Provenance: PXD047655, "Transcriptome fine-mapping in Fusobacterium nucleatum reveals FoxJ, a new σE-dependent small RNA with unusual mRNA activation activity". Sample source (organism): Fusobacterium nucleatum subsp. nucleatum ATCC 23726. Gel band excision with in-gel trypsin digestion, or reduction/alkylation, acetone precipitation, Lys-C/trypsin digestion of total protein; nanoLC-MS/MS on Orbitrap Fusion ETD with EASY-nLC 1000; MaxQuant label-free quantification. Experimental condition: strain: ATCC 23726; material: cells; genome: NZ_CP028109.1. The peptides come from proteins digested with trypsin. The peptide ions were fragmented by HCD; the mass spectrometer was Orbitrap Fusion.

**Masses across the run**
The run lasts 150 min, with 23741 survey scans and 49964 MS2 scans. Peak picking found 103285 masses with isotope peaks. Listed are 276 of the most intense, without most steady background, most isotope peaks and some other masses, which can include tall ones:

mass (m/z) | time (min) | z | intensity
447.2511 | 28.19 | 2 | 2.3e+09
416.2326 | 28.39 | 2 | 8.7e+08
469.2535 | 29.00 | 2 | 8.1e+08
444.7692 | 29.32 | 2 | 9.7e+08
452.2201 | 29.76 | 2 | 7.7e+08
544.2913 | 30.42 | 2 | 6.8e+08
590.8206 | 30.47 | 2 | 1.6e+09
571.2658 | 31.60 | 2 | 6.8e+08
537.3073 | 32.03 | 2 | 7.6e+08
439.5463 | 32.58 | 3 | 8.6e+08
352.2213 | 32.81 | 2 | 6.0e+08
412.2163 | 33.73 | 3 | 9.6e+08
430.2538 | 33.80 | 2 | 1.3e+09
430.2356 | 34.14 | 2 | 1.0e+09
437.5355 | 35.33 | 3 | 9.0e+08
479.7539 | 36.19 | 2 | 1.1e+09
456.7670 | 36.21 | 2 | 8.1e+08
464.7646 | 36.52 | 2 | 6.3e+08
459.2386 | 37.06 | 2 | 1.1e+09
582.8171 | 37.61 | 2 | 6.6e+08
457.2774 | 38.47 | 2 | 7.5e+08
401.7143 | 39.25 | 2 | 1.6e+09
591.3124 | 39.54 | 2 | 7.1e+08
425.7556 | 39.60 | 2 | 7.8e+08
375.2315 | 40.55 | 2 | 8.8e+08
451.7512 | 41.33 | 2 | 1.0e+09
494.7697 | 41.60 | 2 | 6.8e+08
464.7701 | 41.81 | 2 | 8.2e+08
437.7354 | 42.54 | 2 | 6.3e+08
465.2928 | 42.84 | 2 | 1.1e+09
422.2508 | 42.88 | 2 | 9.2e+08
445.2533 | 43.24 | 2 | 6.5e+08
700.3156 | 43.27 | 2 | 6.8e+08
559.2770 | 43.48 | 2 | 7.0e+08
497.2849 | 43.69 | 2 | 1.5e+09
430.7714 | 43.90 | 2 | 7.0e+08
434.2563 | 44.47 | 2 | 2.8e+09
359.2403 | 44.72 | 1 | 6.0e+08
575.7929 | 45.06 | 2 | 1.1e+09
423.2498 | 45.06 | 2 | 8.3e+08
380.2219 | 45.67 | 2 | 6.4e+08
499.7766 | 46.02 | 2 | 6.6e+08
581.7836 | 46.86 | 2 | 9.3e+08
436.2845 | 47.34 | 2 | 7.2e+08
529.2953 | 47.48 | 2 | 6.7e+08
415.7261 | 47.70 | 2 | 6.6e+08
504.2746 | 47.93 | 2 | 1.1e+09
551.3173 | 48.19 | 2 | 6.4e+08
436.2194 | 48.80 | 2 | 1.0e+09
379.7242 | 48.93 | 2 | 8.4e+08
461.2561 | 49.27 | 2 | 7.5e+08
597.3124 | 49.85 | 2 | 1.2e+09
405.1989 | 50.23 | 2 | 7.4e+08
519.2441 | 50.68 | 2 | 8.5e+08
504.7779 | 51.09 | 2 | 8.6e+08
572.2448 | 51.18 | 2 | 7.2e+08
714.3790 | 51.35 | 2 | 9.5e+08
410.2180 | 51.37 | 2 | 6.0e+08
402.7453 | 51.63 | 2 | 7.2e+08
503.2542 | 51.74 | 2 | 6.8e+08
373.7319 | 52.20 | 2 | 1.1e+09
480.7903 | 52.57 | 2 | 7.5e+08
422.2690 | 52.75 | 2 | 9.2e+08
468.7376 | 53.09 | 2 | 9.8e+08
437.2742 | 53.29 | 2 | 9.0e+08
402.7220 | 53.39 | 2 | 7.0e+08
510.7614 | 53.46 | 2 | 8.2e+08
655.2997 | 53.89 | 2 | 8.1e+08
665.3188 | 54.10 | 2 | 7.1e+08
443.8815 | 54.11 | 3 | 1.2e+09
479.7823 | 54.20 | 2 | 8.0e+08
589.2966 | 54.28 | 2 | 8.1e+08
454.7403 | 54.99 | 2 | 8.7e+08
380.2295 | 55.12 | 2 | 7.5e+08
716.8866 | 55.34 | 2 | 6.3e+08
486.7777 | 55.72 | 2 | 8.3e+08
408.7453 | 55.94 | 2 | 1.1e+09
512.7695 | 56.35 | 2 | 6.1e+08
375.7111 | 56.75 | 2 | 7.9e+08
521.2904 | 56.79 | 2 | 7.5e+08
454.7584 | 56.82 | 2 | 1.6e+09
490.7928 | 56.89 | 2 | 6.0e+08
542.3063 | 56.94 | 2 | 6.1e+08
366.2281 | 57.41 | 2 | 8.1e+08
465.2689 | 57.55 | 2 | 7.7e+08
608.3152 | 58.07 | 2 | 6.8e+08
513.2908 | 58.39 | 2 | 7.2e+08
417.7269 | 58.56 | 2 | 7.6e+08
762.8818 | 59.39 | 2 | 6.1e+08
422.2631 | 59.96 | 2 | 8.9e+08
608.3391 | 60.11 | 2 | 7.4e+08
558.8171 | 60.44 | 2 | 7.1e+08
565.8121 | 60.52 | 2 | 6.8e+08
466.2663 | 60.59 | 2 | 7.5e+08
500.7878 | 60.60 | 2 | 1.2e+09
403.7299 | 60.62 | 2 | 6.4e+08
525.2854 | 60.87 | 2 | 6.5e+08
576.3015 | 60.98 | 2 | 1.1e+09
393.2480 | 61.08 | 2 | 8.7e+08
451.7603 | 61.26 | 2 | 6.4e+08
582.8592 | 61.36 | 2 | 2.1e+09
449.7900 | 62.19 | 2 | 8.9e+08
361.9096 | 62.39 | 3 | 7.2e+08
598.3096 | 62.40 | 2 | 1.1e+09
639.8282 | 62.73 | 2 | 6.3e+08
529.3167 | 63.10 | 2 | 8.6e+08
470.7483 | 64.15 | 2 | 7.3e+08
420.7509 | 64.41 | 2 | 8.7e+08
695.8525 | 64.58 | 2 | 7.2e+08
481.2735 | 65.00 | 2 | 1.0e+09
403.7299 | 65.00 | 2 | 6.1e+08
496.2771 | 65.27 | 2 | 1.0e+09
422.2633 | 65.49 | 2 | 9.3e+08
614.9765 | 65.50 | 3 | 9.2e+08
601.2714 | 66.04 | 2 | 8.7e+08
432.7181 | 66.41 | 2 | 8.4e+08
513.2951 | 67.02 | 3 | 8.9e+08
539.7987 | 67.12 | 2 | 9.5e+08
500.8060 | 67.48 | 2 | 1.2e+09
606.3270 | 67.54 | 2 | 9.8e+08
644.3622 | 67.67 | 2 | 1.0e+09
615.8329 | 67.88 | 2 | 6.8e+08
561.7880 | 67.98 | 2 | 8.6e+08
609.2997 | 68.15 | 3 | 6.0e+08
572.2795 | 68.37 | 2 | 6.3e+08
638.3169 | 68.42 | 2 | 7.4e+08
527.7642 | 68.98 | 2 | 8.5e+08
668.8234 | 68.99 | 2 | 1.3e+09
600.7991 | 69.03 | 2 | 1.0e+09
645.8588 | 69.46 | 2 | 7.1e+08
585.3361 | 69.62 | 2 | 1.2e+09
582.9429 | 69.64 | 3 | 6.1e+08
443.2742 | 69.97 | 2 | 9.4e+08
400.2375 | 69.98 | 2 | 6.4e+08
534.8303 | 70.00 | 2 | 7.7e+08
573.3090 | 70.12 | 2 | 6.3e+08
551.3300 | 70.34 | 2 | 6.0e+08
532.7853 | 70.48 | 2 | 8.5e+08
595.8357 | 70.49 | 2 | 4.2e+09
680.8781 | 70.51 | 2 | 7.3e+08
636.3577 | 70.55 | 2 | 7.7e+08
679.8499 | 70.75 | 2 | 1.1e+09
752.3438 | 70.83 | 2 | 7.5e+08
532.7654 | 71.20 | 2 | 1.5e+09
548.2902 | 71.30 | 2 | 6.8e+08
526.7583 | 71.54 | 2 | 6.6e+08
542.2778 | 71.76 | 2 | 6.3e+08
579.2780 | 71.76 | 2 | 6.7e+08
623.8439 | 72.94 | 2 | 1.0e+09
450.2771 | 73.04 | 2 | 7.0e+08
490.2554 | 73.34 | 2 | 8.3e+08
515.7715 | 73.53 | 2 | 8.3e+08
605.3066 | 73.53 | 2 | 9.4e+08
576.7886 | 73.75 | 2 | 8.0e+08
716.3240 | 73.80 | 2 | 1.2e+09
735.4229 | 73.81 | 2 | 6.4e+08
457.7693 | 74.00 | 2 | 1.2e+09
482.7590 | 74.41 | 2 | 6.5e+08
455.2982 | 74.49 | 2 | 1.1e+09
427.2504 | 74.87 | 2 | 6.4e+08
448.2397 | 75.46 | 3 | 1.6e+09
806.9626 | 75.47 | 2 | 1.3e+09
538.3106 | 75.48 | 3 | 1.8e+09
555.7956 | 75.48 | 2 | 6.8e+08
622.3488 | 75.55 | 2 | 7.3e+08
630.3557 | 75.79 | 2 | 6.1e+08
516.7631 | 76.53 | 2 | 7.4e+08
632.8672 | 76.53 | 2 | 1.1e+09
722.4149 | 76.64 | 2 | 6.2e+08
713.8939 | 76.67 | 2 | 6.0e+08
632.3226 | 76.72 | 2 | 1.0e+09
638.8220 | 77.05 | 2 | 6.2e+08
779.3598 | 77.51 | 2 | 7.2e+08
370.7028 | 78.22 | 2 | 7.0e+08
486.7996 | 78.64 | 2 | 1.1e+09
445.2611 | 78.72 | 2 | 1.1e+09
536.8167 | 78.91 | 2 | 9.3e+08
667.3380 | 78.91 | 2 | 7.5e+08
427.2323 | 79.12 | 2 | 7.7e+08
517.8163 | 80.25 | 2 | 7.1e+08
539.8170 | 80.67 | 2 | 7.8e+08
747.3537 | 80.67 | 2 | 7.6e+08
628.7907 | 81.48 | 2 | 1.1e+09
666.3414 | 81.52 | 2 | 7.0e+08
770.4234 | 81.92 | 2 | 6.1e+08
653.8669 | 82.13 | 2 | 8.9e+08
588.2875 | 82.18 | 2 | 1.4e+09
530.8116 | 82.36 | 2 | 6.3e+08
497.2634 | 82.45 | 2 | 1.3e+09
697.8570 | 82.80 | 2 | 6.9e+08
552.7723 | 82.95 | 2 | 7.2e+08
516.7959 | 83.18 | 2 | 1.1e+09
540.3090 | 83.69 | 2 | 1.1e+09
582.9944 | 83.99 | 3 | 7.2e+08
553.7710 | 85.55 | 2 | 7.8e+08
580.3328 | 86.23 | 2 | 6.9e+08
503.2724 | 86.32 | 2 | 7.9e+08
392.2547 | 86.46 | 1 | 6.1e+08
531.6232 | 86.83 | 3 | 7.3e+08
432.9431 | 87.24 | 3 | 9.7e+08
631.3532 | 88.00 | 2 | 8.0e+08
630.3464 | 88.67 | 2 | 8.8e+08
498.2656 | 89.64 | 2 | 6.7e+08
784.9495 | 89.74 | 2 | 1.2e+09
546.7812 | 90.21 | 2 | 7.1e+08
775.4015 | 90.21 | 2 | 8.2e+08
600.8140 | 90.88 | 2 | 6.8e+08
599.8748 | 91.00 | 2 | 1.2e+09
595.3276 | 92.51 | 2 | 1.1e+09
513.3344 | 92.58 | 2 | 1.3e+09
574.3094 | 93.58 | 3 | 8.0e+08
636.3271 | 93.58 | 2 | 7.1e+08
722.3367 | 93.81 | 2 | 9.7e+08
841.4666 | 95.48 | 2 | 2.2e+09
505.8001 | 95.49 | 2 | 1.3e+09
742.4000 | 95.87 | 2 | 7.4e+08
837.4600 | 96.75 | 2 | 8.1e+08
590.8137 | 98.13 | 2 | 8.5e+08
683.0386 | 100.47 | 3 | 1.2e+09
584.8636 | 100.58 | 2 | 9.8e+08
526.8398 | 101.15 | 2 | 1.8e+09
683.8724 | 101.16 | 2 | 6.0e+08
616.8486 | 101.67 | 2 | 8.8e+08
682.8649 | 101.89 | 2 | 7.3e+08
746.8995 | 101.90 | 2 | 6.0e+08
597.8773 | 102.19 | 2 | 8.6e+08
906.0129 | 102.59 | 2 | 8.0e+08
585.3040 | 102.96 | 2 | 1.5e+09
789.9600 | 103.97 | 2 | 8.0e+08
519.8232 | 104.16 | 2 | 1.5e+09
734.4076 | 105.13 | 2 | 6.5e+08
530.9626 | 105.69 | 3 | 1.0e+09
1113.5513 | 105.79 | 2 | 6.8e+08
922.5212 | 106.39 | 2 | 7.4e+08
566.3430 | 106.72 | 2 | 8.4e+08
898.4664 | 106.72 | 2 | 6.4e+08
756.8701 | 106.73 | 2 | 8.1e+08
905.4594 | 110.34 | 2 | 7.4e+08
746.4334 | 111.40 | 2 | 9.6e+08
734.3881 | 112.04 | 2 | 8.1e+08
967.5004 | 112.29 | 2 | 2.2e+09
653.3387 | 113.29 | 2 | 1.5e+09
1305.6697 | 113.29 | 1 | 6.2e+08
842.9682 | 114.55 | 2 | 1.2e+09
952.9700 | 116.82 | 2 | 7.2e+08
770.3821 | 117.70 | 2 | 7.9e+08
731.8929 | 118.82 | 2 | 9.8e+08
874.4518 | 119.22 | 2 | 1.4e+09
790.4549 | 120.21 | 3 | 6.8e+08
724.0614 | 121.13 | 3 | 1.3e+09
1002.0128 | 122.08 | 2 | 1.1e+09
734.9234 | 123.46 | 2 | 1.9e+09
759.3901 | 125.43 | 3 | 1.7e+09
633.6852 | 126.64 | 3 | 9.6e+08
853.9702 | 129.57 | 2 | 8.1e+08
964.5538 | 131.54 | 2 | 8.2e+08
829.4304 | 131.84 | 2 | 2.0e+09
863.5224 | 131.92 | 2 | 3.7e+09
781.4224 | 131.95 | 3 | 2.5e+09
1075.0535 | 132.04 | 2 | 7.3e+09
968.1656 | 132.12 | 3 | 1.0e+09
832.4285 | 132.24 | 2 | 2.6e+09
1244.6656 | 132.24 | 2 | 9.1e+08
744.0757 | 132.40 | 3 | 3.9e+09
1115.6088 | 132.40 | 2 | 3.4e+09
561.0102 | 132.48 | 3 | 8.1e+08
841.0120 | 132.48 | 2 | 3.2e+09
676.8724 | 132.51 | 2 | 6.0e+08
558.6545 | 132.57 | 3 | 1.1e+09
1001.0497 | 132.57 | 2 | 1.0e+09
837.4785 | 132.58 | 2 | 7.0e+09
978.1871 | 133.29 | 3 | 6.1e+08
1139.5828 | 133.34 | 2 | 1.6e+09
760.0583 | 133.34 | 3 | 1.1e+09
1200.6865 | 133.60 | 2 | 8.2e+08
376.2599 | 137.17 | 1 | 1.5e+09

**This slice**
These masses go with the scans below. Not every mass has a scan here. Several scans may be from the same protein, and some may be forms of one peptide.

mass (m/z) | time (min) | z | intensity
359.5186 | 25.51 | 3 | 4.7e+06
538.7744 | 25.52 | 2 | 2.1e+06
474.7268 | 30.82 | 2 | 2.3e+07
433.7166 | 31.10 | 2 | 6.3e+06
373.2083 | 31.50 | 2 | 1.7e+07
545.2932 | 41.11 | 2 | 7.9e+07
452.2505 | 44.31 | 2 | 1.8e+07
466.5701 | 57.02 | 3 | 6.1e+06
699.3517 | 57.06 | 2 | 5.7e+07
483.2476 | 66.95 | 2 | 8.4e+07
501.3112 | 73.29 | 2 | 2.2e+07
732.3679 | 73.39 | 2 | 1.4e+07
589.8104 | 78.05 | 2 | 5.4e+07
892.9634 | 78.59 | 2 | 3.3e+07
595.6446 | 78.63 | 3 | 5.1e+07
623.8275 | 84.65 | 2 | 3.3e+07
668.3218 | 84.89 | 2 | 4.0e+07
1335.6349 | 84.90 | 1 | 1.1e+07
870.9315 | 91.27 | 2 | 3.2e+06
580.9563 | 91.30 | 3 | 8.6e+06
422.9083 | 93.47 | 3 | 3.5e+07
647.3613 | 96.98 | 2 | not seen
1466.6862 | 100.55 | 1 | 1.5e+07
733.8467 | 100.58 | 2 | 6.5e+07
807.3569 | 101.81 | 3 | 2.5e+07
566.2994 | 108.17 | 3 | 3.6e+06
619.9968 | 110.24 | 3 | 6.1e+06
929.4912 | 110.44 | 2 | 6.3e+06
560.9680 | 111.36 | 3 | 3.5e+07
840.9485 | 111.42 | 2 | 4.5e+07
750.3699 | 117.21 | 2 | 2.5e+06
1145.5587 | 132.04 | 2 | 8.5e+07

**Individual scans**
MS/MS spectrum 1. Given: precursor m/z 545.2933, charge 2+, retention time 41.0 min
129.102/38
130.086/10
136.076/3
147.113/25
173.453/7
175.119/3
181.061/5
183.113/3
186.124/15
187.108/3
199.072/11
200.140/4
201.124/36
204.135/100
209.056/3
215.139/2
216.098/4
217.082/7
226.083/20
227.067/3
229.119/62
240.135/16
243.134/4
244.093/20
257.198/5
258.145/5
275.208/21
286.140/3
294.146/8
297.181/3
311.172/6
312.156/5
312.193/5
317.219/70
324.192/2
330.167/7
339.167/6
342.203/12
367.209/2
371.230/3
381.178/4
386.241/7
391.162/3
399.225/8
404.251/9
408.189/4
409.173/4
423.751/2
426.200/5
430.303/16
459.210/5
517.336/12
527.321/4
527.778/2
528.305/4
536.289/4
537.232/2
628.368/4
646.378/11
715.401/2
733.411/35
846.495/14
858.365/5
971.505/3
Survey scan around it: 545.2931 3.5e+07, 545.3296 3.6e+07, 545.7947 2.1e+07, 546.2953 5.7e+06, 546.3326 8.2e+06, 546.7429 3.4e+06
Fragment ions:
y1 147.113
y2 275.208
y3 404.251
y4 517.336
y5 646.378
y6 733.411
y6++ 367.209
y7 846.495
y7++ 423.751
b2 244.093
y1-H2O 129.102
y1-NH3 130.086
y2-H2O 257.198
y3-H2O 386.241
y5-H2O 628.368
y6-H2O 715.401
b2-H2O 226.083
b2-NH3 227.067
b3-H2O 339.167
b4-H2O 426.200
a2 216.098
parent-H2O++ 536.289
internal LSE-H2O 312.156
internal LSE 330.167
internal IEK 371.230
internal SEIE 459.210
Ranked matches:
1. ENLSEIEKK, probability 0.99
From: Metal-dependent carboxypeptidase (taq, D5RE17)

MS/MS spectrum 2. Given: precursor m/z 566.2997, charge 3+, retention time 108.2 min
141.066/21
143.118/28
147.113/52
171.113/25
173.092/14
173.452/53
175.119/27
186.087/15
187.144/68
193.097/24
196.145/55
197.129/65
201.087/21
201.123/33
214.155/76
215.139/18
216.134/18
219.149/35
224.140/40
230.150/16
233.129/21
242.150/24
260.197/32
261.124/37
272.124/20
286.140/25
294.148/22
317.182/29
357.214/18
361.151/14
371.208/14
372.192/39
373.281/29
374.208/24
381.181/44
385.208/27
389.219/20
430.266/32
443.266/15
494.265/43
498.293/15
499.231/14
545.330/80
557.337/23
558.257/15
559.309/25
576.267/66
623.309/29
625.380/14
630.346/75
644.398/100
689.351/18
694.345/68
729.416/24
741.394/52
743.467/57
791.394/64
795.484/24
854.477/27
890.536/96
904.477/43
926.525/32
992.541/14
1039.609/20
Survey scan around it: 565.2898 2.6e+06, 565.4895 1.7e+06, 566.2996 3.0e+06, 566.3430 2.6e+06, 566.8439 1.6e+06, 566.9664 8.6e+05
Fragment ions:
y1 147.113
y2 294.148
y3 381.181
y4 494.265
y5 623.309
y6 694.345
b2 216.134
b7 791.394
b8 904.477
y2-CH4SO 230.150
y3-CH4SO 317.182
y4-CH4SO 430.266
y5-CH4SO 559.309
y6-CH4SO 630.346
y7-CH4SO 729.416
Ranked matches:
1. SKPYLSDLVAELSM(+15.99)K, probability 0.99
From: Metal-dependent carboxypeptidase (taq, D5RE17)
Probable second peptide in the scan: QLFVVGDLIK/2 at m/z 566.34, with b2 242.150, y2 260.197, y3 373.281, b3 389.219, y5 545.330, y6 644.398, y7 743.467, y8 890.536

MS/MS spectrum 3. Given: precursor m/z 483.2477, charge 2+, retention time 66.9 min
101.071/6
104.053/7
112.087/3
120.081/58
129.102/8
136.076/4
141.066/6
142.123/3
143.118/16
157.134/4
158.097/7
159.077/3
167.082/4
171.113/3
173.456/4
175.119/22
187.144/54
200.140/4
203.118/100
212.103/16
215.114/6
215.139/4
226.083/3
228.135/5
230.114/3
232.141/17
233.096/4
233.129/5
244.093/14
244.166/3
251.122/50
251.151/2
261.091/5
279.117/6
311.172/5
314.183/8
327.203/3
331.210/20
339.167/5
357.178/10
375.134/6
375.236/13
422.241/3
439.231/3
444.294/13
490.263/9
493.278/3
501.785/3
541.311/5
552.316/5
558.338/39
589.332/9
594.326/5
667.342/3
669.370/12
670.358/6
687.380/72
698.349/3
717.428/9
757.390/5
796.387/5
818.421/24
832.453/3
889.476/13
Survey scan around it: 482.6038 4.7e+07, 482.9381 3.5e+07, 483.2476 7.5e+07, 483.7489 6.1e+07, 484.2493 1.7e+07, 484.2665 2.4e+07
Fragment ions:
y1 175.119
y2 232.141
y3 331.210
y4 444.294
y5 558.338
y6 687.380
y7 818.421
b2 279.117
y2-NH3 215.114
y3-NH3 314.183
y5-NH3 541.311
y6-H2O 669.370
y6-NH3 670.358
a2 251.122
internal NI-CO 200.140
internal EN-H2O 226.083
internal NI 228.135
internal ME-CO 233.096
internal EN 244.093
internal ME 261.091
internal NIV 327.203
internal ENI-H2O 339.167
internal ENI 357.178
internal MEN 375.134
Imm-M 104.053
Imm-R-NH3 112.087
Imm-F 120.081
Ranked matches:
1. FMENIVGR, probability 0.99
From: Metal-dependent carboxypeptidase (taq, D5RE17)
Probable second peptide in the scan: TLGTALGDKVDISR/3 at m/z 482.60, with b2 215.139, y3 375.236, y4 490.263, y5 589.332, y6 717.428, y7 832.453, y8 889.476

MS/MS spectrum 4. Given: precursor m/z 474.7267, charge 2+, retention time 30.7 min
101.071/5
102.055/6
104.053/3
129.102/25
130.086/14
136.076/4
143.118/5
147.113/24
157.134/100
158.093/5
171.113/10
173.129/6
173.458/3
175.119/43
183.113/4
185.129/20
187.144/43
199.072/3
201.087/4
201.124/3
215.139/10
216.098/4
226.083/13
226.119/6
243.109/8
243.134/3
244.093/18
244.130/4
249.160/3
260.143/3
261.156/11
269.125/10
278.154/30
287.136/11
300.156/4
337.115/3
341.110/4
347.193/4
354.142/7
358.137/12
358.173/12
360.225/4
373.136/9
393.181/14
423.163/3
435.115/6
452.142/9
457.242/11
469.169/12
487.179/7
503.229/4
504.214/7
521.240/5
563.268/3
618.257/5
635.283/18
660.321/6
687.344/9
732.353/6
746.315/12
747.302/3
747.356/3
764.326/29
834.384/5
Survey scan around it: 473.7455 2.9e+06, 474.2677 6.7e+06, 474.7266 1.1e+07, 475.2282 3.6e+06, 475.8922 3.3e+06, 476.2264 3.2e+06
Fragment ions:
y1 147.113
y2 278.154
y3 393.181
y4 521.240
y5 635.283
y6 764.326
b2 185.129
y1-H2O 129.102
y1-NH3 130.086
y2-H2O 260.143
y4-H2O 503.229
y4-NH3 504.214
y5-NH3 618.257
y6-H2O 746.315
y6-NH3 747.302
a2 157.134
internal LE-CO 215.139
internal EN-CO 216.098
internal EN-H2O 226.083
internal NQ 243.109
internal LE 243.134
internal EN 244.093
internal NQD 358.137
internal ENQD 487.179
Imm-Q 101.071
Imm-E 102.055
Imm-M 104.053
Ranked matches:
1. ALENQDMK, probability 0.99
From: Metal-dependent carboxypeptidase (taq, D5RE17)
Probable second peptide in the scan: ISSPTDAEK/2 at m/z 474.24, with b2 201.124, y3 347.193, y5 563.268, y6 660.321, y7 747.356, y8 834.384

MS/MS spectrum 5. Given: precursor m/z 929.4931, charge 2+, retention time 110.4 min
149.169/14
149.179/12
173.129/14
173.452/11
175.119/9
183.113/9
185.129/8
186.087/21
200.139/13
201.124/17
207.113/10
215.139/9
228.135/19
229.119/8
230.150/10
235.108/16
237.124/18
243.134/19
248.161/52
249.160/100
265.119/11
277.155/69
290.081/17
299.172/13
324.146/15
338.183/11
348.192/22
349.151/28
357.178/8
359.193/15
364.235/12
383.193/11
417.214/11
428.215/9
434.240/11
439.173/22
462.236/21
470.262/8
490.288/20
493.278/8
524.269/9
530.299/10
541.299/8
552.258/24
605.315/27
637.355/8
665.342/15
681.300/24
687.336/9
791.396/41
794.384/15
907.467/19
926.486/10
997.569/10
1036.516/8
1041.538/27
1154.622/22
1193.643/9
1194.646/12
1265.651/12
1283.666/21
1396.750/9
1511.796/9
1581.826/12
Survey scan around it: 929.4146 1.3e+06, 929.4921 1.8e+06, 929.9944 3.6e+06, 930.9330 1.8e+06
Fragment ions:
y2 248.161
y4 490.288
y5 605.315
y6 791.396
y8 1041.538
y9 1154.622
y10 1283.666
y11 1396.750
y13 1581.826
b2 277.155
b3 348.192
b4 462.236
y2-H2O 230.150
y3-H2O 359.193
y10-H2O 1265.651
b6-NH3 687.336
a2 249.160
a4 434.240
internal AN 186.087
internal NL-CO 200.139
internal DL-CO 201.124
internal YA-CO 207.113
internal LE-CO 215.139
internal NL 228.135
internal DL 229.119
internal YA 235.108
internal LE 243.134
internal ANL 299.172
internal HW 324.146
internal YAN 349.151
internal NLE 357.178
internal LLH 364.235
internal ANLE 428.215
internal HWD 439.173
internal NLEL 470.262
internal ELLH 493.278
internal LHWD 552.258
Ranked matches:
1. IYANLELLHWDLETK, probability 0.99
From: Metal-dependent carboxypeptidase (taq, D5RE17)

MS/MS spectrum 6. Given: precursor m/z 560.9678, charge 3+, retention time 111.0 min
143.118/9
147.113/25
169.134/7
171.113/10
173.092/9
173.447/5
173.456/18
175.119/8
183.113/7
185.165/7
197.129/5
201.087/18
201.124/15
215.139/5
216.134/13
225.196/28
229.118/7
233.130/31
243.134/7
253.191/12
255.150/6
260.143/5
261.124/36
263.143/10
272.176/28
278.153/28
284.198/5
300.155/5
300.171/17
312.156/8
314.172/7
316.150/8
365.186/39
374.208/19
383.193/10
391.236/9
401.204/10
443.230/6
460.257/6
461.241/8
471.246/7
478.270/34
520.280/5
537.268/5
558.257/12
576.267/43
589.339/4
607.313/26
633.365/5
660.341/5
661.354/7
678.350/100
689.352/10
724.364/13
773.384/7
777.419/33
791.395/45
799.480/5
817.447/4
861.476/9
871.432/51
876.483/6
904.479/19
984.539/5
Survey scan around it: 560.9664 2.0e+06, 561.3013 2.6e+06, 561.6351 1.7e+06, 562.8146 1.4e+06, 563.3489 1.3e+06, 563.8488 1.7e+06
Against scan 2, the neutral mass is about 16.00 Da lighter. The peaks in common include scan 2's b2, b7, b8 and y1. Shifted by that mass: scan 2's y2 to 278.153, y3 to 365.186, y4 to 478.270, y5 to 607.313, y6 to 678.350.
Fragment ions:
y1 147.113
y2 278.153
y3 365.186
y4 478.270
y5 607.313
y6 678.350
y7 777.419
b2 216.134
b5 589.339
b7 791.395
b8 904.479
y2-H2O 260.143
y2-NH3 261.124
y4-H2O 460.257
y4-NH3 461.241
y6-H2O 660.341
b7-H2O 773.384
a8 876.483
internal VA-CO 143.118
internal VA 171.113
internal AE-CO 173.092
internal LS-H2O 183.113
internal AE 201.087
internal LS 201.124
internal EL-CO 215.139
internal DL 229.118
internal EL 243.134
internal LVA 284.198
internal VAE 300.155
internal AEL 314.172
internal LSD 316.150
internal PYL 374.208
internal AELS 401.204
internal PYLSD 576.267
internal PYLSDL 689.352
Ranked matches:
1. SKPYLSDLVAELSMK, probability 0.99
From: Metal-dependent carboxypeptidase (taq, D5RE17)

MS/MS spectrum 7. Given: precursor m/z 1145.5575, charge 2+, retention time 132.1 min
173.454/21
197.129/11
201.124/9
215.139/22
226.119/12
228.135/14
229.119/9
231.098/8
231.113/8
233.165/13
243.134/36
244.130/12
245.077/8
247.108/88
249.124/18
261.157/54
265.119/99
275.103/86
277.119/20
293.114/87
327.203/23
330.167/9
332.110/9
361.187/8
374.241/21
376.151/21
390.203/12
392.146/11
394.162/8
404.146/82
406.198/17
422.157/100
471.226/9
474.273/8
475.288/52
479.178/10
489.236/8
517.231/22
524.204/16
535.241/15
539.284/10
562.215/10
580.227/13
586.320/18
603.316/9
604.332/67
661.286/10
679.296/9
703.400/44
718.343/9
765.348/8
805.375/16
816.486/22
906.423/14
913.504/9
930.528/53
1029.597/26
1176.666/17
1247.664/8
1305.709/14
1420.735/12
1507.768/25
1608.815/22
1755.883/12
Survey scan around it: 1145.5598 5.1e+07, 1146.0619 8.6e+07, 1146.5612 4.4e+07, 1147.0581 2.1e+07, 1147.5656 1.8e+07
Fragment ions:
y2 261.157
y3 374.241
y4 475.288
y5 604.332
y6 703.400
y7 816.486
y8 930.528
y9 1029.597
y10 1176.666
y11 1305.709
y12 1420.735
y13 1507.768
y14 1608.815
y15 1755.883
b2 293.114
b3 422.157
b4 535.241
y2-NH3 244.130
y5-H2O 586.320
y8-NH3 913.504
b2-H2O 275.103
b3-H2O 404.146
b4-H2O 517.231
b6-H2O 765.348
a2 265.119
a3 394.162
internal TL-H2O 197.129
internal VE-CO 201.124
internal TL 215.139
internal NL 228.135
internal VE 229.119
internal ET 231.098
internal FT-H2O 231.113
internal EL 243.134
internal DE 245.077
internal FT 249.124
internal EF 277.119
internal VNL 327.203
internal VET 330.167
internal SDE 332.110
internal FVN 361.187
internal ELF 390.203
internal DEF 392.146
internal YEL 406.198
internal FVNL 474.273
internal SDEF 479.178
Ranked matches:
1. EYELFTSDEFVNLVETLNK, probability 0.99
From: Metal-dependent carboxypeptidase (taq, D5RE17)

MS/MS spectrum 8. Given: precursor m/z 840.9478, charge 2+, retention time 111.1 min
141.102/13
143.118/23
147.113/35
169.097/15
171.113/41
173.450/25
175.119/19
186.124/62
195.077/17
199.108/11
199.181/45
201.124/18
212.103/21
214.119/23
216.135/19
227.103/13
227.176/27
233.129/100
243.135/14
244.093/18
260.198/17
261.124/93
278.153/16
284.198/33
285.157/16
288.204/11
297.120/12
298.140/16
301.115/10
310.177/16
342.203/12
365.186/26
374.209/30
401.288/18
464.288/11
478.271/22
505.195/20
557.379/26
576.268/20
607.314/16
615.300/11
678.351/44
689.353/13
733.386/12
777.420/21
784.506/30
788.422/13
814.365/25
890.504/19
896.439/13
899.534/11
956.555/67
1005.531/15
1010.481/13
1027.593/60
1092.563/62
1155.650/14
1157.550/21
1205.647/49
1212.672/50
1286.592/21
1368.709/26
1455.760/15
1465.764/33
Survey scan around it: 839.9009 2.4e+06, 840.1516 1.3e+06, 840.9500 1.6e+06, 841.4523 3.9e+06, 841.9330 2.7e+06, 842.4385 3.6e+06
The same neutral mass as scan 6, in a different charge state and at about the same time. Shared peaks include that scan's b2, y1, y2, y3, y4, y5, y6 and y7.
Fragment ions:
y1 147.113
y2 278.153
y3 365.186
y4 478.271
y5 607.314
y6 678.351
y7 777.420
y8 890.504
y9 1005.531
y10 1092.563
y11 1205.647
y12 1368.709
y13 1465.764
y13++ 733.386
b2 216.135
y2-NH3 261.124
y14-H2O++ 788.422
b2-NH3 199.108
internal LVA 284.198
internal PYL 374.209
internal PYLSD 576.268
internal PYLSDL 689.353
Ranked matches:
1. SKPYLSDLVAELSMK, probability 0.99
From: Metal-dependent carboxypeptidase (taq, D5RE17)
Probable second peptide in the scan: LLDQGQAGDNIGVLLR/2 at m/z 841.46, with y1 175.119, b2 227.176, y2 288.204, b3 342.203, y3 401.288, y5 557.379, y7 784.506, y8 899.534, y9 956.555, y10 1027.593, y11 1155.650, y12 1212.672, y14 1455.760

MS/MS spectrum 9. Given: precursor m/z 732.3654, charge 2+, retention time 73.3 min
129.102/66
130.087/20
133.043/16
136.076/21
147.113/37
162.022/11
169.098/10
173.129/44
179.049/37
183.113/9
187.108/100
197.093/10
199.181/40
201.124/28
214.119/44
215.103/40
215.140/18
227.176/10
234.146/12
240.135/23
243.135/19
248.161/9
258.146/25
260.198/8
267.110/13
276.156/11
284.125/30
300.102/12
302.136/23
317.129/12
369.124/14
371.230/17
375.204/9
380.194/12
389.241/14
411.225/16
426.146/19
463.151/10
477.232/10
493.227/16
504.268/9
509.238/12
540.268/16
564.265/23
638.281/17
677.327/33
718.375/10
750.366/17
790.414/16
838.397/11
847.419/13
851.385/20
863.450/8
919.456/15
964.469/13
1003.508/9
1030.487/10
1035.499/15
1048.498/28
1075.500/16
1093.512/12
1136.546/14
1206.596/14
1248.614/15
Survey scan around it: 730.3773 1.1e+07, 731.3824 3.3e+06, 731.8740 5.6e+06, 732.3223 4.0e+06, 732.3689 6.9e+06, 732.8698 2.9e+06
Fragment ions:
y1 147.113
y2 276.156
y3 389.241
y4 504.268
y7 851.385
y8 964.469
y9 1093.512
y10 1206.596
b2 258.146
b3 371.230
b9 1075.500
y1-H2O 129.102
y1-NH3 130.087
b2-H2O 240.135
Ranked matches:
1. KEIELSMEDIEK, probability 0.90
From: Metal-dependent carboxypeptidase (taq, D5RE17)
Probable second peptide in the scan: DVSIEEIHEYTK/2 at m/z 731.86, with b2 215.103, y2 248.161, b3 302.136, y3 411.225, y4 540.268, y5 677.327, y6 790.414, y7 919.456, y8 1048.498, y10 1248.614

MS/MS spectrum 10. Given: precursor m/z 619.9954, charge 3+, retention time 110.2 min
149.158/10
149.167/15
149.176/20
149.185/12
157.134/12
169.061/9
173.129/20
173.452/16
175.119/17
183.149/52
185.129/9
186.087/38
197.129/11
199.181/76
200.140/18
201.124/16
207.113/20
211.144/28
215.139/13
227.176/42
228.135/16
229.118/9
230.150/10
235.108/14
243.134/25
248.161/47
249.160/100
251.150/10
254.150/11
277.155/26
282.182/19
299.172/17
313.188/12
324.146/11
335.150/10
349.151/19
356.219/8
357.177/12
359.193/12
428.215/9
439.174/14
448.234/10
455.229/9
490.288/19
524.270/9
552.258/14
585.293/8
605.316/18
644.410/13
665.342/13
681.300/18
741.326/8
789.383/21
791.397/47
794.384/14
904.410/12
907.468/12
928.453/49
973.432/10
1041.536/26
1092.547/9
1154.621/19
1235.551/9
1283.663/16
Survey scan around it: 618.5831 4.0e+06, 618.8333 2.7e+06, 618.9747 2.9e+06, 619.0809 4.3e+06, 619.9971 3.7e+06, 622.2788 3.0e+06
Same neutral mass as scan 5, in a different charge state and at about the same time. The peaks in common include that scan's b2, y2, y4, y5, y6, y8, y9 and y10.
Fragment ions:
y2 248.161
y4 490.288
y5 605.316
y6 791.397
y7 928.453
y8 1041.536
y9 1154.621
y10 1283.663
b2 277.155
y2-H2O 230.150
y3-H2O 359.193
a2 249.160
internal ANL 299.172
internal YAN 349.151
internal LEL 356.219
internal NLE 357.177
internal ANLE 428.215
internal HWD 439.174
internal LHWD 552.258
Ranked matches:
1. IYANLELLHWDLETK, probability 0.99
From: Metal-dependent carboxypeptidase (taq, D5RE17)

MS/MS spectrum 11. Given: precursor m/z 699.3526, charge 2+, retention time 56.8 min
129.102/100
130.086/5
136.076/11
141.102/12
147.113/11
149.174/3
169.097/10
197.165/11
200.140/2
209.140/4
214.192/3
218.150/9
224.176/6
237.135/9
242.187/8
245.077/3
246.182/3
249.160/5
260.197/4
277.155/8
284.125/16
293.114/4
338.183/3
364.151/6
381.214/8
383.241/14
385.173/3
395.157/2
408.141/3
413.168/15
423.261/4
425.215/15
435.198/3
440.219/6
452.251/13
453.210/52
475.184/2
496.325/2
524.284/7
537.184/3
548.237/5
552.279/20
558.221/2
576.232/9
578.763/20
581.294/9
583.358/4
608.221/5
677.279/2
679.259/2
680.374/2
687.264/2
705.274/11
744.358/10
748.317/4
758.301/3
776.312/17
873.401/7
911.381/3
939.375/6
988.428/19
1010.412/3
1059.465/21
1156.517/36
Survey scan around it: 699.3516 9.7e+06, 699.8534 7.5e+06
Fragment ions:
y1 147.113
y2 218.150
y3 381.214
y4 452.251
y5 581.294
y6 744.358
y7 873.401
y8 988.428
y9 1059.465
y10 1156.517
y10++ 578.763
b2 242.187
y1-H2O 129.102
y1-NH3 130.086
y2-H2O 200.140
b2-H2O 224.176
a2 214.192
internal PAD 284.125
internal YEA 364.151
internal DEY 408.141
internal PADE 413.168
internal DEYE 537.184
internal PADEY 576.232
internal PADEYE 705.274
Imm-Y 136.076
Ranked matches:
1. KIPADEYEAYAK, probability 0.99
From: Metal-dependent carboxypeptidase (taq, D5RE17)

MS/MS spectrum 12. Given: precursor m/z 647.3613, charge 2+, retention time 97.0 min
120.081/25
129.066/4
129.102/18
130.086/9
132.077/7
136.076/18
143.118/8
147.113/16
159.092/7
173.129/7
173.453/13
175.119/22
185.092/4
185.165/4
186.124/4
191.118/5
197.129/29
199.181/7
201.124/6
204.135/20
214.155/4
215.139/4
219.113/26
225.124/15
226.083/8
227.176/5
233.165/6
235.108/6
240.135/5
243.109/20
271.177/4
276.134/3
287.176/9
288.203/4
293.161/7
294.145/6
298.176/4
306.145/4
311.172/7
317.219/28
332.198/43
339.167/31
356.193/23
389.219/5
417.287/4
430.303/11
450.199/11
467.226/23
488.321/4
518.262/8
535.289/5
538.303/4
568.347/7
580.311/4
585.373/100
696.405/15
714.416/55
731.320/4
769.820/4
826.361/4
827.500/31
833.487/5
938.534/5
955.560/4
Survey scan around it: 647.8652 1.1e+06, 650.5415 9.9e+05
Fragment ions:
y1 175.119
y2 288.203
y4 488.321
y5 585.373
y6 714.416
y7 827.500
y8 955.560
b2 225.124
b3 339.167
b4 467.226
b5 580.311
y2-NH3 271.177
y5-NH3 568.347
y6-H2O 696.405
y8-NH3 938.534
b4-NH3 450.199
a2 197.129
a3 311.172
internal SL-CO 173.129
internal PS 185.092
internal LI-CO 199.181
internal SL 201.124
internal LI 227.176
internal NQ 243.109
internal PSL 298.176
internal INQ 356.193
Ranked matches:
1. (-17.03)-QINQIEPSLIR, probability 0.99
From: Metal-dependent carboxypeptidase (taq, D5RE17)

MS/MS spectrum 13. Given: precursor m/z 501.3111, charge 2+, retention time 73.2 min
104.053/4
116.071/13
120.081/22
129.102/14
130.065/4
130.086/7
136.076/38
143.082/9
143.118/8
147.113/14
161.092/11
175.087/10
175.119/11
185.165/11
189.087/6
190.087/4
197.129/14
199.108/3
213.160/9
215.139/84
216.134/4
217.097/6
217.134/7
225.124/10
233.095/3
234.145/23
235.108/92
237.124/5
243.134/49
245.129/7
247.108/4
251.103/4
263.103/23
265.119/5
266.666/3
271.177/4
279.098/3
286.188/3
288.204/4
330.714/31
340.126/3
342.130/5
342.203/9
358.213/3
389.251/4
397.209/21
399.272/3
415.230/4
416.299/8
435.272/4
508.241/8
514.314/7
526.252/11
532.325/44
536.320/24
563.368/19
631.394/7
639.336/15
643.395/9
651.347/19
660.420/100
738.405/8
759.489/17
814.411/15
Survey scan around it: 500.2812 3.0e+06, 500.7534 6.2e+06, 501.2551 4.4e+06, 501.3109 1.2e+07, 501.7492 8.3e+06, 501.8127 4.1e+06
Fragment ions:
y1 147.113
y3 416.299
y4 563.368
y5 660.420
y5++ 330.714
y6 759.489
b2 243.134
b3 342.203
y1-H2O 129.102
y1-NH3 130.086
y2-NH3 286.188
y3-NH3 399.272
y5-NH3 643.395
b2-H2O 225.124
a2 215.139
internal IV-CO 185.165
internal VP 197.129
internal IV 213.160
internal PF-CO 217.134
internal PF 245.129
internal PFL 358.213
internal PFLR 514.314
Imm-F 120.081
Ranked matches:
1. EIVPFLRK, probability 0.99
From: Metal-dependent carboxypeptidase (taq, D5RE17)
Probable second peptide in the scan: STYDFTLR/2 at m/z 501.75, with y1 175.119, b2 189.087, y2 288.204, y3 389.251, y4 536.320, y5 651.347, y6 814.411

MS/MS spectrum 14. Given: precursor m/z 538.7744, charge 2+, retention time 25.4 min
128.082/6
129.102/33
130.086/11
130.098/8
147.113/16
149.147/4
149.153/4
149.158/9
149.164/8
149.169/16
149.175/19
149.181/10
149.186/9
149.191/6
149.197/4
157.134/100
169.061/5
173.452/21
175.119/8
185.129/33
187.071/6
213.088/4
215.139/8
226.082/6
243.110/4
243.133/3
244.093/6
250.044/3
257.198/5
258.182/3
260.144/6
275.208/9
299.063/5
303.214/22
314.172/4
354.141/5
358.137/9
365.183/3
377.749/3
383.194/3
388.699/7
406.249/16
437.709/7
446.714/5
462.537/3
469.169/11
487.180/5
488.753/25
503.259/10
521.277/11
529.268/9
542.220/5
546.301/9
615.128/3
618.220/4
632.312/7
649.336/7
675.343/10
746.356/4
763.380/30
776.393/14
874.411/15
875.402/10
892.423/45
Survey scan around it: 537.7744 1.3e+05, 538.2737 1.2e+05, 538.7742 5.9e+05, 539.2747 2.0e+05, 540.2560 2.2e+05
Against scan 4, this peptide measures about 128.10 Da heavier. Shared peaks include that scan's b2 and y1. Moved by the same mass: that scan's y2 to 406.249 (y3 here), y3 to 521.277 (y4 here), y4 to 649.336 (y5 here), y5 to 763.380 (y6 here), y6 to 892.423 (y7 here).
Fragment ions:
y1 147.113
y2 275.208
y3 406.249
y4 521.277
y5 649.336
y6 763.380
y7 892.423
y7++ 446.714
y8++ 503.259
b2 185.129
b3 314.172
y1-H2O 129.102
y1-NH3 130.086
y2-H2O 257.198
y2-NH3 258.182
y5-NH3 632.312
y6-NH3 746.356
y7-H2O 874.411
y7-NH3 875.402
y7-H2O++ 437.709
a2 157.134
internal LE-CO 215.139
internal EN-H2O 226.082
internal NQ 243.110
internal LE 243.133
internal EN 244.093
internal MK 260.144
internal NQD 358.137
internal ENQD 487.180
Ranked matches:
1. ALENQDMKK, probability 0.99
From: Metal-dependent carboxypeptidase (taq, D5RE17)

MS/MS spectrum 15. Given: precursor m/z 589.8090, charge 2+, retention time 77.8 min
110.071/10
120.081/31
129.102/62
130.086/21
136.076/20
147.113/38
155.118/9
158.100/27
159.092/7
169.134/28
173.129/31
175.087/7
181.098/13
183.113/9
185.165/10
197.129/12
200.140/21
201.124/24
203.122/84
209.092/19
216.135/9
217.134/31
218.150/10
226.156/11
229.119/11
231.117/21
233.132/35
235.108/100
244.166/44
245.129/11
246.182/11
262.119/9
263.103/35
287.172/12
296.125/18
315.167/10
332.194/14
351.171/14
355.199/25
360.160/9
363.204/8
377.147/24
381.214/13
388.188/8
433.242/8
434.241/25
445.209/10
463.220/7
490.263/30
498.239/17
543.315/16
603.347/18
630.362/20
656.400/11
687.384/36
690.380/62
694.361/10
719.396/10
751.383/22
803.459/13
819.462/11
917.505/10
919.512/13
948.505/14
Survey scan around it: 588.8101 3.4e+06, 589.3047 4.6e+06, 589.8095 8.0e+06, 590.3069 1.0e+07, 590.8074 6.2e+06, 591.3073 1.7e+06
Fragment ions:
y1 147.113
y2 244.166
y5 543.315
y6 656.400
y7 819.462
y8 948.505
b2 231.117
b3 360.160
y1-H2O 129.102
y1-NH3 130.086
y2-H2O 226.156
y3-H2O 355.199
a2 203.122
internal EYLG 463.220
Imm-Y 136.076
Ranked matches:
1. MVEYLGIEPK, probability 0.99
From: Metal-dependent carboxypeptidase (taq, D5RE17)
Probable second peptide in the scan: DFNISLGTNAK/2 at m/z 590.31, with y2 218.150, b2 263.103, y3 332.194, b3 377.147, y4 433.242, y5 490.263, y6 603.347, y7 690.380, y8 803.459, y9 917.505

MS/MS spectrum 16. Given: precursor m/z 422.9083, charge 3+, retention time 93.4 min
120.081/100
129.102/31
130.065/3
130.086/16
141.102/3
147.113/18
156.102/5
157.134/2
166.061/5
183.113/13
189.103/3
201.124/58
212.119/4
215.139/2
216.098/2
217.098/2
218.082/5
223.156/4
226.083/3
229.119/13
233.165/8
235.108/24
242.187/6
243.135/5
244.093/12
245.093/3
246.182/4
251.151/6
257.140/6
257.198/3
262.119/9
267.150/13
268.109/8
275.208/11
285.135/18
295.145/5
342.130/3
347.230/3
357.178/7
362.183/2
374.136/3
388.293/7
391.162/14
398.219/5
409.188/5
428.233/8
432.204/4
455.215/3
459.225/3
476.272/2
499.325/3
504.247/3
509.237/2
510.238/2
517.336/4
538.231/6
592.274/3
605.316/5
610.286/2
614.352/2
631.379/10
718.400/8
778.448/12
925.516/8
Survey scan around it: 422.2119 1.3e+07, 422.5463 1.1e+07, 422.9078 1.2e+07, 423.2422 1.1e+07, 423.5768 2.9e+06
Fragment ions:
y1 147.113
y2 275.208
y3 388.293
y4 517.336
y5 631.379
y6 778.448
y7 925.516
b2 229.119
y1-H2O 129.102
y1-NH3 130.086
y2-H2O 257.198
y4-H2O 499.325
y5-NH3 614.352
a2 201.124
internal EL-CO 215.139
internal NE-CO 216.098
internal NE-H2O 226.083
internal LK 242.187
internal EL 243.135
internal NE 244.093
internal FN 262.119
internal FF-CO 267.150
internal FF 295.145
internal NEL 357.178
internal FNE 391.162
internal FFN 409.188
internal FNEL 504.247
internal FFNE 538.231
Imm-F 120.081
Ranked matches:
1. LDIFFNELKK, probability 0.99
From: Metal-dependent carboxypeptidase (taq, D5RE17)

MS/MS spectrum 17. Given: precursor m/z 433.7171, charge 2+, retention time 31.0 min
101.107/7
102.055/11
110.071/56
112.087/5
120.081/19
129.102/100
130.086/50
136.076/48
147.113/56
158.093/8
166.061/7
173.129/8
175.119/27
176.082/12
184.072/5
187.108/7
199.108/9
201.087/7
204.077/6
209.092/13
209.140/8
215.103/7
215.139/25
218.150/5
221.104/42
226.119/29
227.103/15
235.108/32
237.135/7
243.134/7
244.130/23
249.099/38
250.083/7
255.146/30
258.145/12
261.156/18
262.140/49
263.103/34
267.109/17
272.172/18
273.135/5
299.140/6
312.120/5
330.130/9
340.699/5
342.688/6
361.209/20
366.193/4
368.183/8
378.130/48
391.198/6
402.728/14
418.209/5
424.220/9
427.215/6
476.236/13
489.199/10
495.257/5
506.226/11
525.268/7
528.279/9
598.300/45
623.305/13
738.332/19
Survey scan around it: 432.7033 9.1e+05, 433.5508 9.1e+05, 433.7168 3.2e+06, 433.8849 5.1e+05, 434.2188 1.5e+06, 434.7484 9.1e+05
Fragment ions:
y1 147.113
y2 262.140
y3 361.209
y4 476.236
y5 623.305
y6 738.332
b2 244.130
b3 391.198
b4 506.226
y1-H2O 129.102
y1-NH3 130.086
b2-H2O 226.119
b2-NH3 227.103
b4-NH3 489.199
a1 101.107
internal DVD 330.130
internal DFD 378.130
Imm-F 120.081
Ranked matches:
1. KDFDVDK, probability 0.99
From: Metal-dependent carboxypeptidase (taq, D5RE17)

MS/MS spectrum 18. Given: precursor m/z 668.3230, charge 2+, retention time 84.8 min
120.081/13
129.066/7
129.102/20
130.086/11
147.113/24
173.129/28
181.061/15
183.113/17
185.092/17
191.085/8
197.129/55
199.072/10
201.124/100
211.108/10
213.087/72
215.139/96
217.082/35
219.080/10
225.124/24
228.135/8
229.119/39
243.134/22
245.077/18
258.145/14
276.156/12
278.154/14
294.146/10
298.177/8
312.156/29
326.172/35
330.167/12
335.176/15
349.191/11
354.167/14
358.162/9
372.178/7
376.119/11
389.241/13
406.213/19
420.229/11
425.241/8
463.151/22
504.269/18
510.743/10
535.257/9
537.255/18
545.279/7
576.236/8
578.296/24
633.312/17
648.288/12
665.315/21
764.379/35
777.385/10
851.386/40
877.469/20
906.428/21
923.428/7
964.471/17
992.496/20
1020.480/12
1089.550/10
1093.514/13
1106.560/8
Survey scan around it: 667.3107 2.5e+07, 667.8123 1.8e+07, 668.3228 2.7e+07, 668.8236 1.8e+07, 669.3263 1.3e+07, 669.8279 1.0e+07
Compared with scan 9, the neutral mass is about 128.08 Da lighter. The peaks in common include that scan's y1, y2, y3, y4, y7, y8 and y9.
Fragment ions:
y1 147.113
y2 276.156
y3 389.241
y4 504.269
y5 633.312
y7 851.386
y8 964.471
y9 1093.514
b2 243.134
b3 372.178
y1-H2O 129.102
y1-NH3 130.086
y2-H2O 258.145
b2-H2O 225.124
b3-H2O 354.167
a2 215.139
internal ELS-H2O 312.156
internal ELS 330.167
internal EDI 358.162
internal MED 376.119
internal SMED 463.151
Ranked matches:
1. EIELSMEDIEK, probability 0.99
From: Metal-dependent carboxypeptidase (taq, D5RE17)
Probable second peptide in the scan: DEPDIVQMAGMK/2 at m/z 667.31, with b2 245.077, y2 278.154, y3 335.176, y4 406.213, y5 537.255, y6 665.315, y7 764.379, y8 877.469, y9 992.496, y10 1089.550

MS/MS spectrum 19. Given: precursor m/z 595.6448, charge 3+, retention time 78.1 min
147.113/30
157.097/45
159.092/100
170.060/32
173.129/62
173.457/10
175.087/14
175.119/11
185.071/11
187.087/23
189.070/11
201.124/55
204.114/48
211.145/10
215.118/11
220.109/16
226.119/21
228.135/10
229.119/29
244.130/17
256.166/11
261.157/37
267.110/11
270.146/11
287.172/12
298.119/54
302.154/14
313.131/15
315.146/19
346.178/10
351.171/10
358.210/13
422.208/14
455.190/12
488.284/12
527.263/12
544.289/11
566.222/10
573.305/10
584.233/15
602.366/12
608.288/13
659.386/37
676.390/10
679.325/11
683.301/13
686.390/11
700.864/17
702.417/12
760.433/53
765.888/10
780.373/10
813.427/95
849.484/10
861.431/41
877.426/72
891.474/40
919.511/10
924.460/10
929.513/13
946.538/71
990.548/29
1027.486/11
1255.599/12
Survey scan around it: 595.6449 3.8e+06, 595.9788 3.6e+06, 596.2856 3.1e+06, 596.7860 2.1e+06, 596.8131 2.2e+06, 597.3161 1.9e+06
Fragment ions:
y1 147.113
y2 261.157
y4 488.284
y6 702.417
y7 849.484
y8 946.538
y12++ 700.864
b2 157.097
b3 256.166
y2-NH3 244.130
y8-NH3 929.513
Ranked matches:
1. GVVETSEHPFTLNLNK, probability 0.99
From: Metal-dependent carboxypeptidase (taq, D5RE17)
Probable second peptide in the scan: WQPTAWAGM(+15.99)K/2 at m/z 596.29, with b2 315.146, y3 351.171, y4 422.208, y5 608.288, y6 679.325, y7 780.373, y8 877.426

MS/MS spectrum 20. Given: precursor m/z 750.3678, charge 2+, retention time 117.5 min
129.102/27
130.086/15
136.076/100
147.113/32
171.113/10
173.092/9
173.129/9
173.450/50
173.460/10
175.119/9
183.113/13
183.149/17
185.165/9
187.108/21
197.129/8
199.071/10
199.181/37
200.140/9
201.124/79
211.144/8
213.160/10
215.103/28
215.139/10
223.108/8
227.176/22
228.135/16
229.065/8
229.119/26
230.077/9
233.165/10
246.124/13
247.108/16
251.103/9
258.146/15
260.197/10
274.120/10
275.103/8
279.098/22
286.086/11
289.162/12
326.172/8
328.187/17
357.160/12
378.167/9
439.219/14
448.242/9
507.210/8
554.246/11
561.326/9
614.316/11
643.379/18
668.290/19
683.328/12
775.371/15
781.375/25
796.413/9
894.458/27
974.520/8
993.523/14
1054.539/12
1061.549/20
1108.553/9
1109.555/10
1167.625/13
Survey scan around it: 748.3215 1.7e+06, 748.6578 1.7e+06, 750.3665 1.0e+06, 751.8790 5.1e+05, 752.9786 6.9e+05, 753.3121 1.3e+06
Fragment ions:
y1 147.113
y3 439.219
y4 554.246
y5 668.290
y6 781.375
y7 894.458
y8 993.523
y9 1108.553
b2 229.119
b4 507.210
y1-H2O 129.102
y1-NH3 130.086
y2-H2O 258.146
a2 201.124
internal DVL 328.187
internal YDV 378.167
Imm-Y 136.076
y9 iso1 1109.555
Ranked matches:
1. N(+0.98)LYDVLLNDYEK, probability 0.98
From: Metal-dependent carboxypeptidase (taq, D5RE17)

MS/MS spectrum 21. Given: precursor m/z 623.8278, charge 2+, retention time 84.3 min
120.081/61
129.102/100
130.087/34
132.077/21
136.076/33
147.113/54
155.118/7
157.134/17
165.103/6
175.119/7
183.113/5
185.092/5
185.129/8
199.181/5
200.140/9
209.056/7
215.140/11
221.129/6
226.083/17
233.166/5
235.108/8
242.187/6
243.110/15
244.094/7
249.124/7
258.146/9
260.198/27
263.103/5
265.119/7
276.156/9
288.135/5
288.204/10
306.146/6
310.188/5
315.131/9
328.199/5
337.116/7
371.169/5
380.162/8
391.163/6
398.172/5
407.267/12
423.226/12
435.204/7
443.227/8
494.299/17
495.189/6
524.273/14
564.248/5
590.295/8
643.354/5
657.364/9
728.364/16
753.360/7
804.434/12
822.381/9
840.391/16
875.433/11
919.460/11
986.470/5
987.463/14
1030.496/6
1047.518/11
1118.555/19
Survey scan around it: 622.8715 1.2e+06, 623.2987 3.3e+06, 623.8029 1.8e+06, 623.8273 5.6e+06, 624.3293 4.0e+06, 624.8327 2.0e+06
Fragment ions:
y1 147.113
y2 260.198
y3 407.267
y4 494.299
y5 657.364
y6 804.434
y7 919.460
y8 1047.518
y9 1118.555
b2 200.140
b3 328.199
b4 443.227
b5 590.295
b6 753.360
b7 840.391
b8 987.463
y1-H2O 129.102
y1-NH3 130.087
y2-H2O 242.187
y8-NH3 1030.496
b2-NH3 183.113
b3-H2O 310.188
b7-H2O 822.381
internal SF 235.108
internal QD 244.094
internal DF 263.103
internal AQD 315.131
internal FYS-H2O 380.162
internal QDF 391.163
internal FYS 398.172
Imm-F 120.081
Imm-Y 136.076
Ranked matches:
1. KAQDFYSFLK, probability 0.99
From: Metal-dependent carboxypeptidase (taq, D5RE17)
Probable second peptide in the scan: NQQFGFTFEK/2 at m/z 623.30, with b2 243.110, y2 276.156, b3 371.169, y3 423.226, y4 524.273, y6 728.364, y7 875.433

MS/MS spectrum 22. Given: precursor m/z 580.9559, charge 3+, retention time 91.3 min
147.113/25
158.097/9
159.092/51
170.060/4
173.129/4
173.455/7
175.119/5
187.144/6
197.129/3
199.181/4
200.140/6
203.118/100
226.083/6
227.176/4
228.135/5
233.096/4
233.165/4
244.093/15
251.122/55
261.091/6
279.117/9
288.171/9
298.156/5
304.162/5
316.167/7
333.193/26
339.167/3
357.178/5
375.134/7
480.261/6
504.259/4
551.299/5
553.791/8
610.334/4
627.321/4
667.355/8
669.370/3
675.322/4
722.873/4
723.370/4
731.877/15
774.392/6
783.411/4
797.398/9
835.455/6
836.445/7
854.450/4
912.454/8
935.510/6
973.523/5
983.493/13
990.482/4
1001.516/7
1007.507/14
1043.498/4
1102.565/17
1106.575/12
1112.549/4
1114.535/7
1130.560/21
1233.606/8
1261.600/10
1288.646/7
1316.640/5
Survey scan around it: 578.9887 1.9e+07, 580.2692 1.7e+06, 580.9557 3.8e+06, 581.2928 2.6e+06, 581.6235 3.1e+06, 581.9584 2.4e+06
Compared with scan 3, this peptide measures about 775.37 Da heavier. The peaks in common include scan 3's b2. Moved by the same mass: scan 3's y2 to 1007.507 (y8 here), y3 to 1106.575 (y9 here).
Fragment ions:
y1 147.113
y2 333.193
y3 480.261
y4 551.299
y8 1007.507
y8++ 504.259
y9 1106.575
y9++ 553.791
y10++ 610.334
y11++ 667.355
y12++ 731.877
y13++ 797.398
b2 279.117
b11 1261.600
y2-NH3 316.167
y8-NH3 990.482
y12-H2O++ 722.873
y12-NH3++ 723.370
a2 251.122
a11 1233.606
internal NI-CO 200.140
internal EN-H2O 226.083
internal NI 228.135
internal ME-CO 233.096
internal EN 244.093
internal ME 261.091
internal ENI-H2O 339.167
internal ENI 357.178
internal MEN 375.134
Imm-W 159.092
Ranked matches:
1. FMENIVGRNEAFWK, probability 0.99
From: Metal-dependent carboxypeptidase (taq, D5RE17)

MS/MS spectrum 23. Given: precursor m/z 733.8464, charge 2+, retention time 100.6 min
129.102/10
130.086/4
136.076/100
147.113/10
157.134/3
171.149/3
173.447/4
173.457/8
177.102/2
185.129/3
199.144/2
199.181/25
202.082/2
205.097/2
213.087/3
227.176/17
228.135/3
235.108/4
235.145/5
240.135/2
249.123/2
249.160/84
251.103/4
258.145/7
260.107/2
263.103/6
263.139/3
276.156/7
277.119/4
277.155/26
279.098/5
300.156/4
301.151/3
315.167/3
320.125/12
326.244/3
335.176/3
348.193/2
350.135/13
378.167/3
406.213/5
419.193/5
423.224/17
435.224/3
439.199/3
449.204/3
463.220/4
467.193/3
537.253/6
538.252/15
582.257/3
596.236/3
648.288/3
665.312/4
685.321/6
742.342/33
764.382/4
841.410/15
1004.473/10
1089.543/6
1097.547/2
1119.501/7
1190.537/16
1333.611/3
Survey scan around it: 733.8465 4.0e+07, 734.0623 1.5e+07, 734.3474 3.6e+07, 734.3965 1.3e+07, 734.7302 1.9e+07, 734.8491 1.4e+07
Fragment ions:
y1 147.113
y2 276.156
y3 423.224
y4 538.252
y5 685.321
y6 742.342
y7 841.410
y8 1004.473
y9 1119.501
y10 1190.537
b2 277.155
b3 348.193
b4 463.220
y1-H2O 129.102
y1-NH3 130.086
y2-H2O 258.145
a2 249.160
a4 435.224
internal LA-CO 157.134
internal GF-CO 177.102
internal LA 185.129
internal GF 205.097
internal FD-CO 235.108
internal YV-CO 235.145
internal FE-CO 249.123
internal DY-CO 251.103
internal FD 263.103
internal YV 263.139
internal FE 277.119
internal DY 279.098
internal LAD 300.156
internal GFD 320.125
internal ADY 350.135
internal DYV 378.167
internal VGFD 419.193
internal ADYV 449.204
internal GFDF 467.193
Imm-Y 136.076
Ranked matches:
1. YLADYVGFDFEK, probability 0.99
From: Metal-dependent carboxypeptidase (taq, D5RE17)
Probable second peptide in the scan: LIVVNSLKDEPDIVQMAGMK/3 at m/z 734.06, with b2 227.176, b3 326.244, y3 335.176, y4 406.213, y5 537.253, y6 665.312, y7 764.382, y10 1089.543, y12 1333.611

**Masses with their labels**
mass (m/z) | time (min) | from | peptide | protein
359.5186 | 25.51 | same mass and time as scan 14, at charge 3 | ALENQDMKK | taq
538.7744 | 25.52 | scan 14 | ALENQDMKK | taq
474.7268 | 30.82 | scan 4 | ALENQDMK | taq
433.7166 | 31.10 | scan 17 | KDFDVDK | taq
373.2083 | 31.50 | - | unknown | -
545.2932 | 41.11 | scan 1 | ENLSEIEKK | taq
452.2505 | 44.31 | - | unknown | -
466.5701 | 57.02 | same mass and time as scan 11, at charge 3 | KIPADEYEAYAK | taq
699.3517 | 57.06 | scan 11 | KIPADEYEAYAK | taq
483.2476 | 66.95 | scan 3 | FMENIVGR | taq
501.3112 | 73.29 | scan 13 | EIVPFLRK | taq
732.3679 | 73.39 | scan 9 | KEIELSMEDIEK | taq
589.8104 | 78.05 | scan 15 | MVEYLGIEPK | taq
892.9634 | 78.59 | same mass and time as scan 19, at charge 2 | GVVETSEHPFTLNLNK | taq
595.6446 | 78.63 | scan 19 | GVVETSEHPFTLNLNK | taq
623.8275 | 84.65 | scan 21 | KAQDFYSFLK | taq
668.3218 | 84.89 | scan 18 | EIELSMEDIEK | taq
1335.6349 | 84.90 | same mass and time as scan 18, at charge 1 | EIELSMEDIEK | taq
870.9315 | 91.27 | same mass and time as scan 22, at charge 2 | FMENIVGRNEAFWK | taq
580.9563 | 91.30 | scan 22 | FMENIVGRNEAFWK | taq
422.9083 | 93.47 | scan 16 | LDIFFNELKK | taq
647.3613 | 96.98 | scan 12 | (-17.03)-QINQIEPSLIR | taq
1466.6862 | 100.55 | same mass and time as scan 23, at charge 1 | YLADYVGFDFEK | taq
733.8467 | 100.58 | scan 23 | YLADYVGFDFEK | taq
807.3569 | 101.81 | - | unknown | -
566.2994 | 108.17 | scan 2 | SKPYLSDLVAELSM(+15.99)K | taq
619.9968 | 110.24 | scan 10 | IYANLELLHWDLETK | taq
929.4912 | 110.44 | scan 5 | IYANLELLHWDLETK | taq
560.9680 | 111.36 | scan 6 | SKPYLSDLVAELSMK | taq
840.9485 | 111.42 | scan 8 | SKPYLSDLVAELSMK | taq
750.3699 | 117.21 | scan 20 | N(+0.98)LYDVLLNDYEK | taq
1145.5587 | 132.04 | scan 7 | EYELFTSDEFVNLVETLNK | taq

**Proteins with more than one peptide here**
- Scans 1, 2, 3, 4, 5, 6, 7, 8, 9, 10, 11, 12, 13, 14, 15, 16, 17, 18, 19, 20, 21, 22 and 23: 20 peptides of Metal-dependent carboxypeptidase (taq, D5RE17). These scans cover residues 15-29, 34-67, 70-89, 92-103, 148-159, 166-183, 212-239, 297-310, 315-324, 334-344, 384-393 and 432-447 of its 496 residues.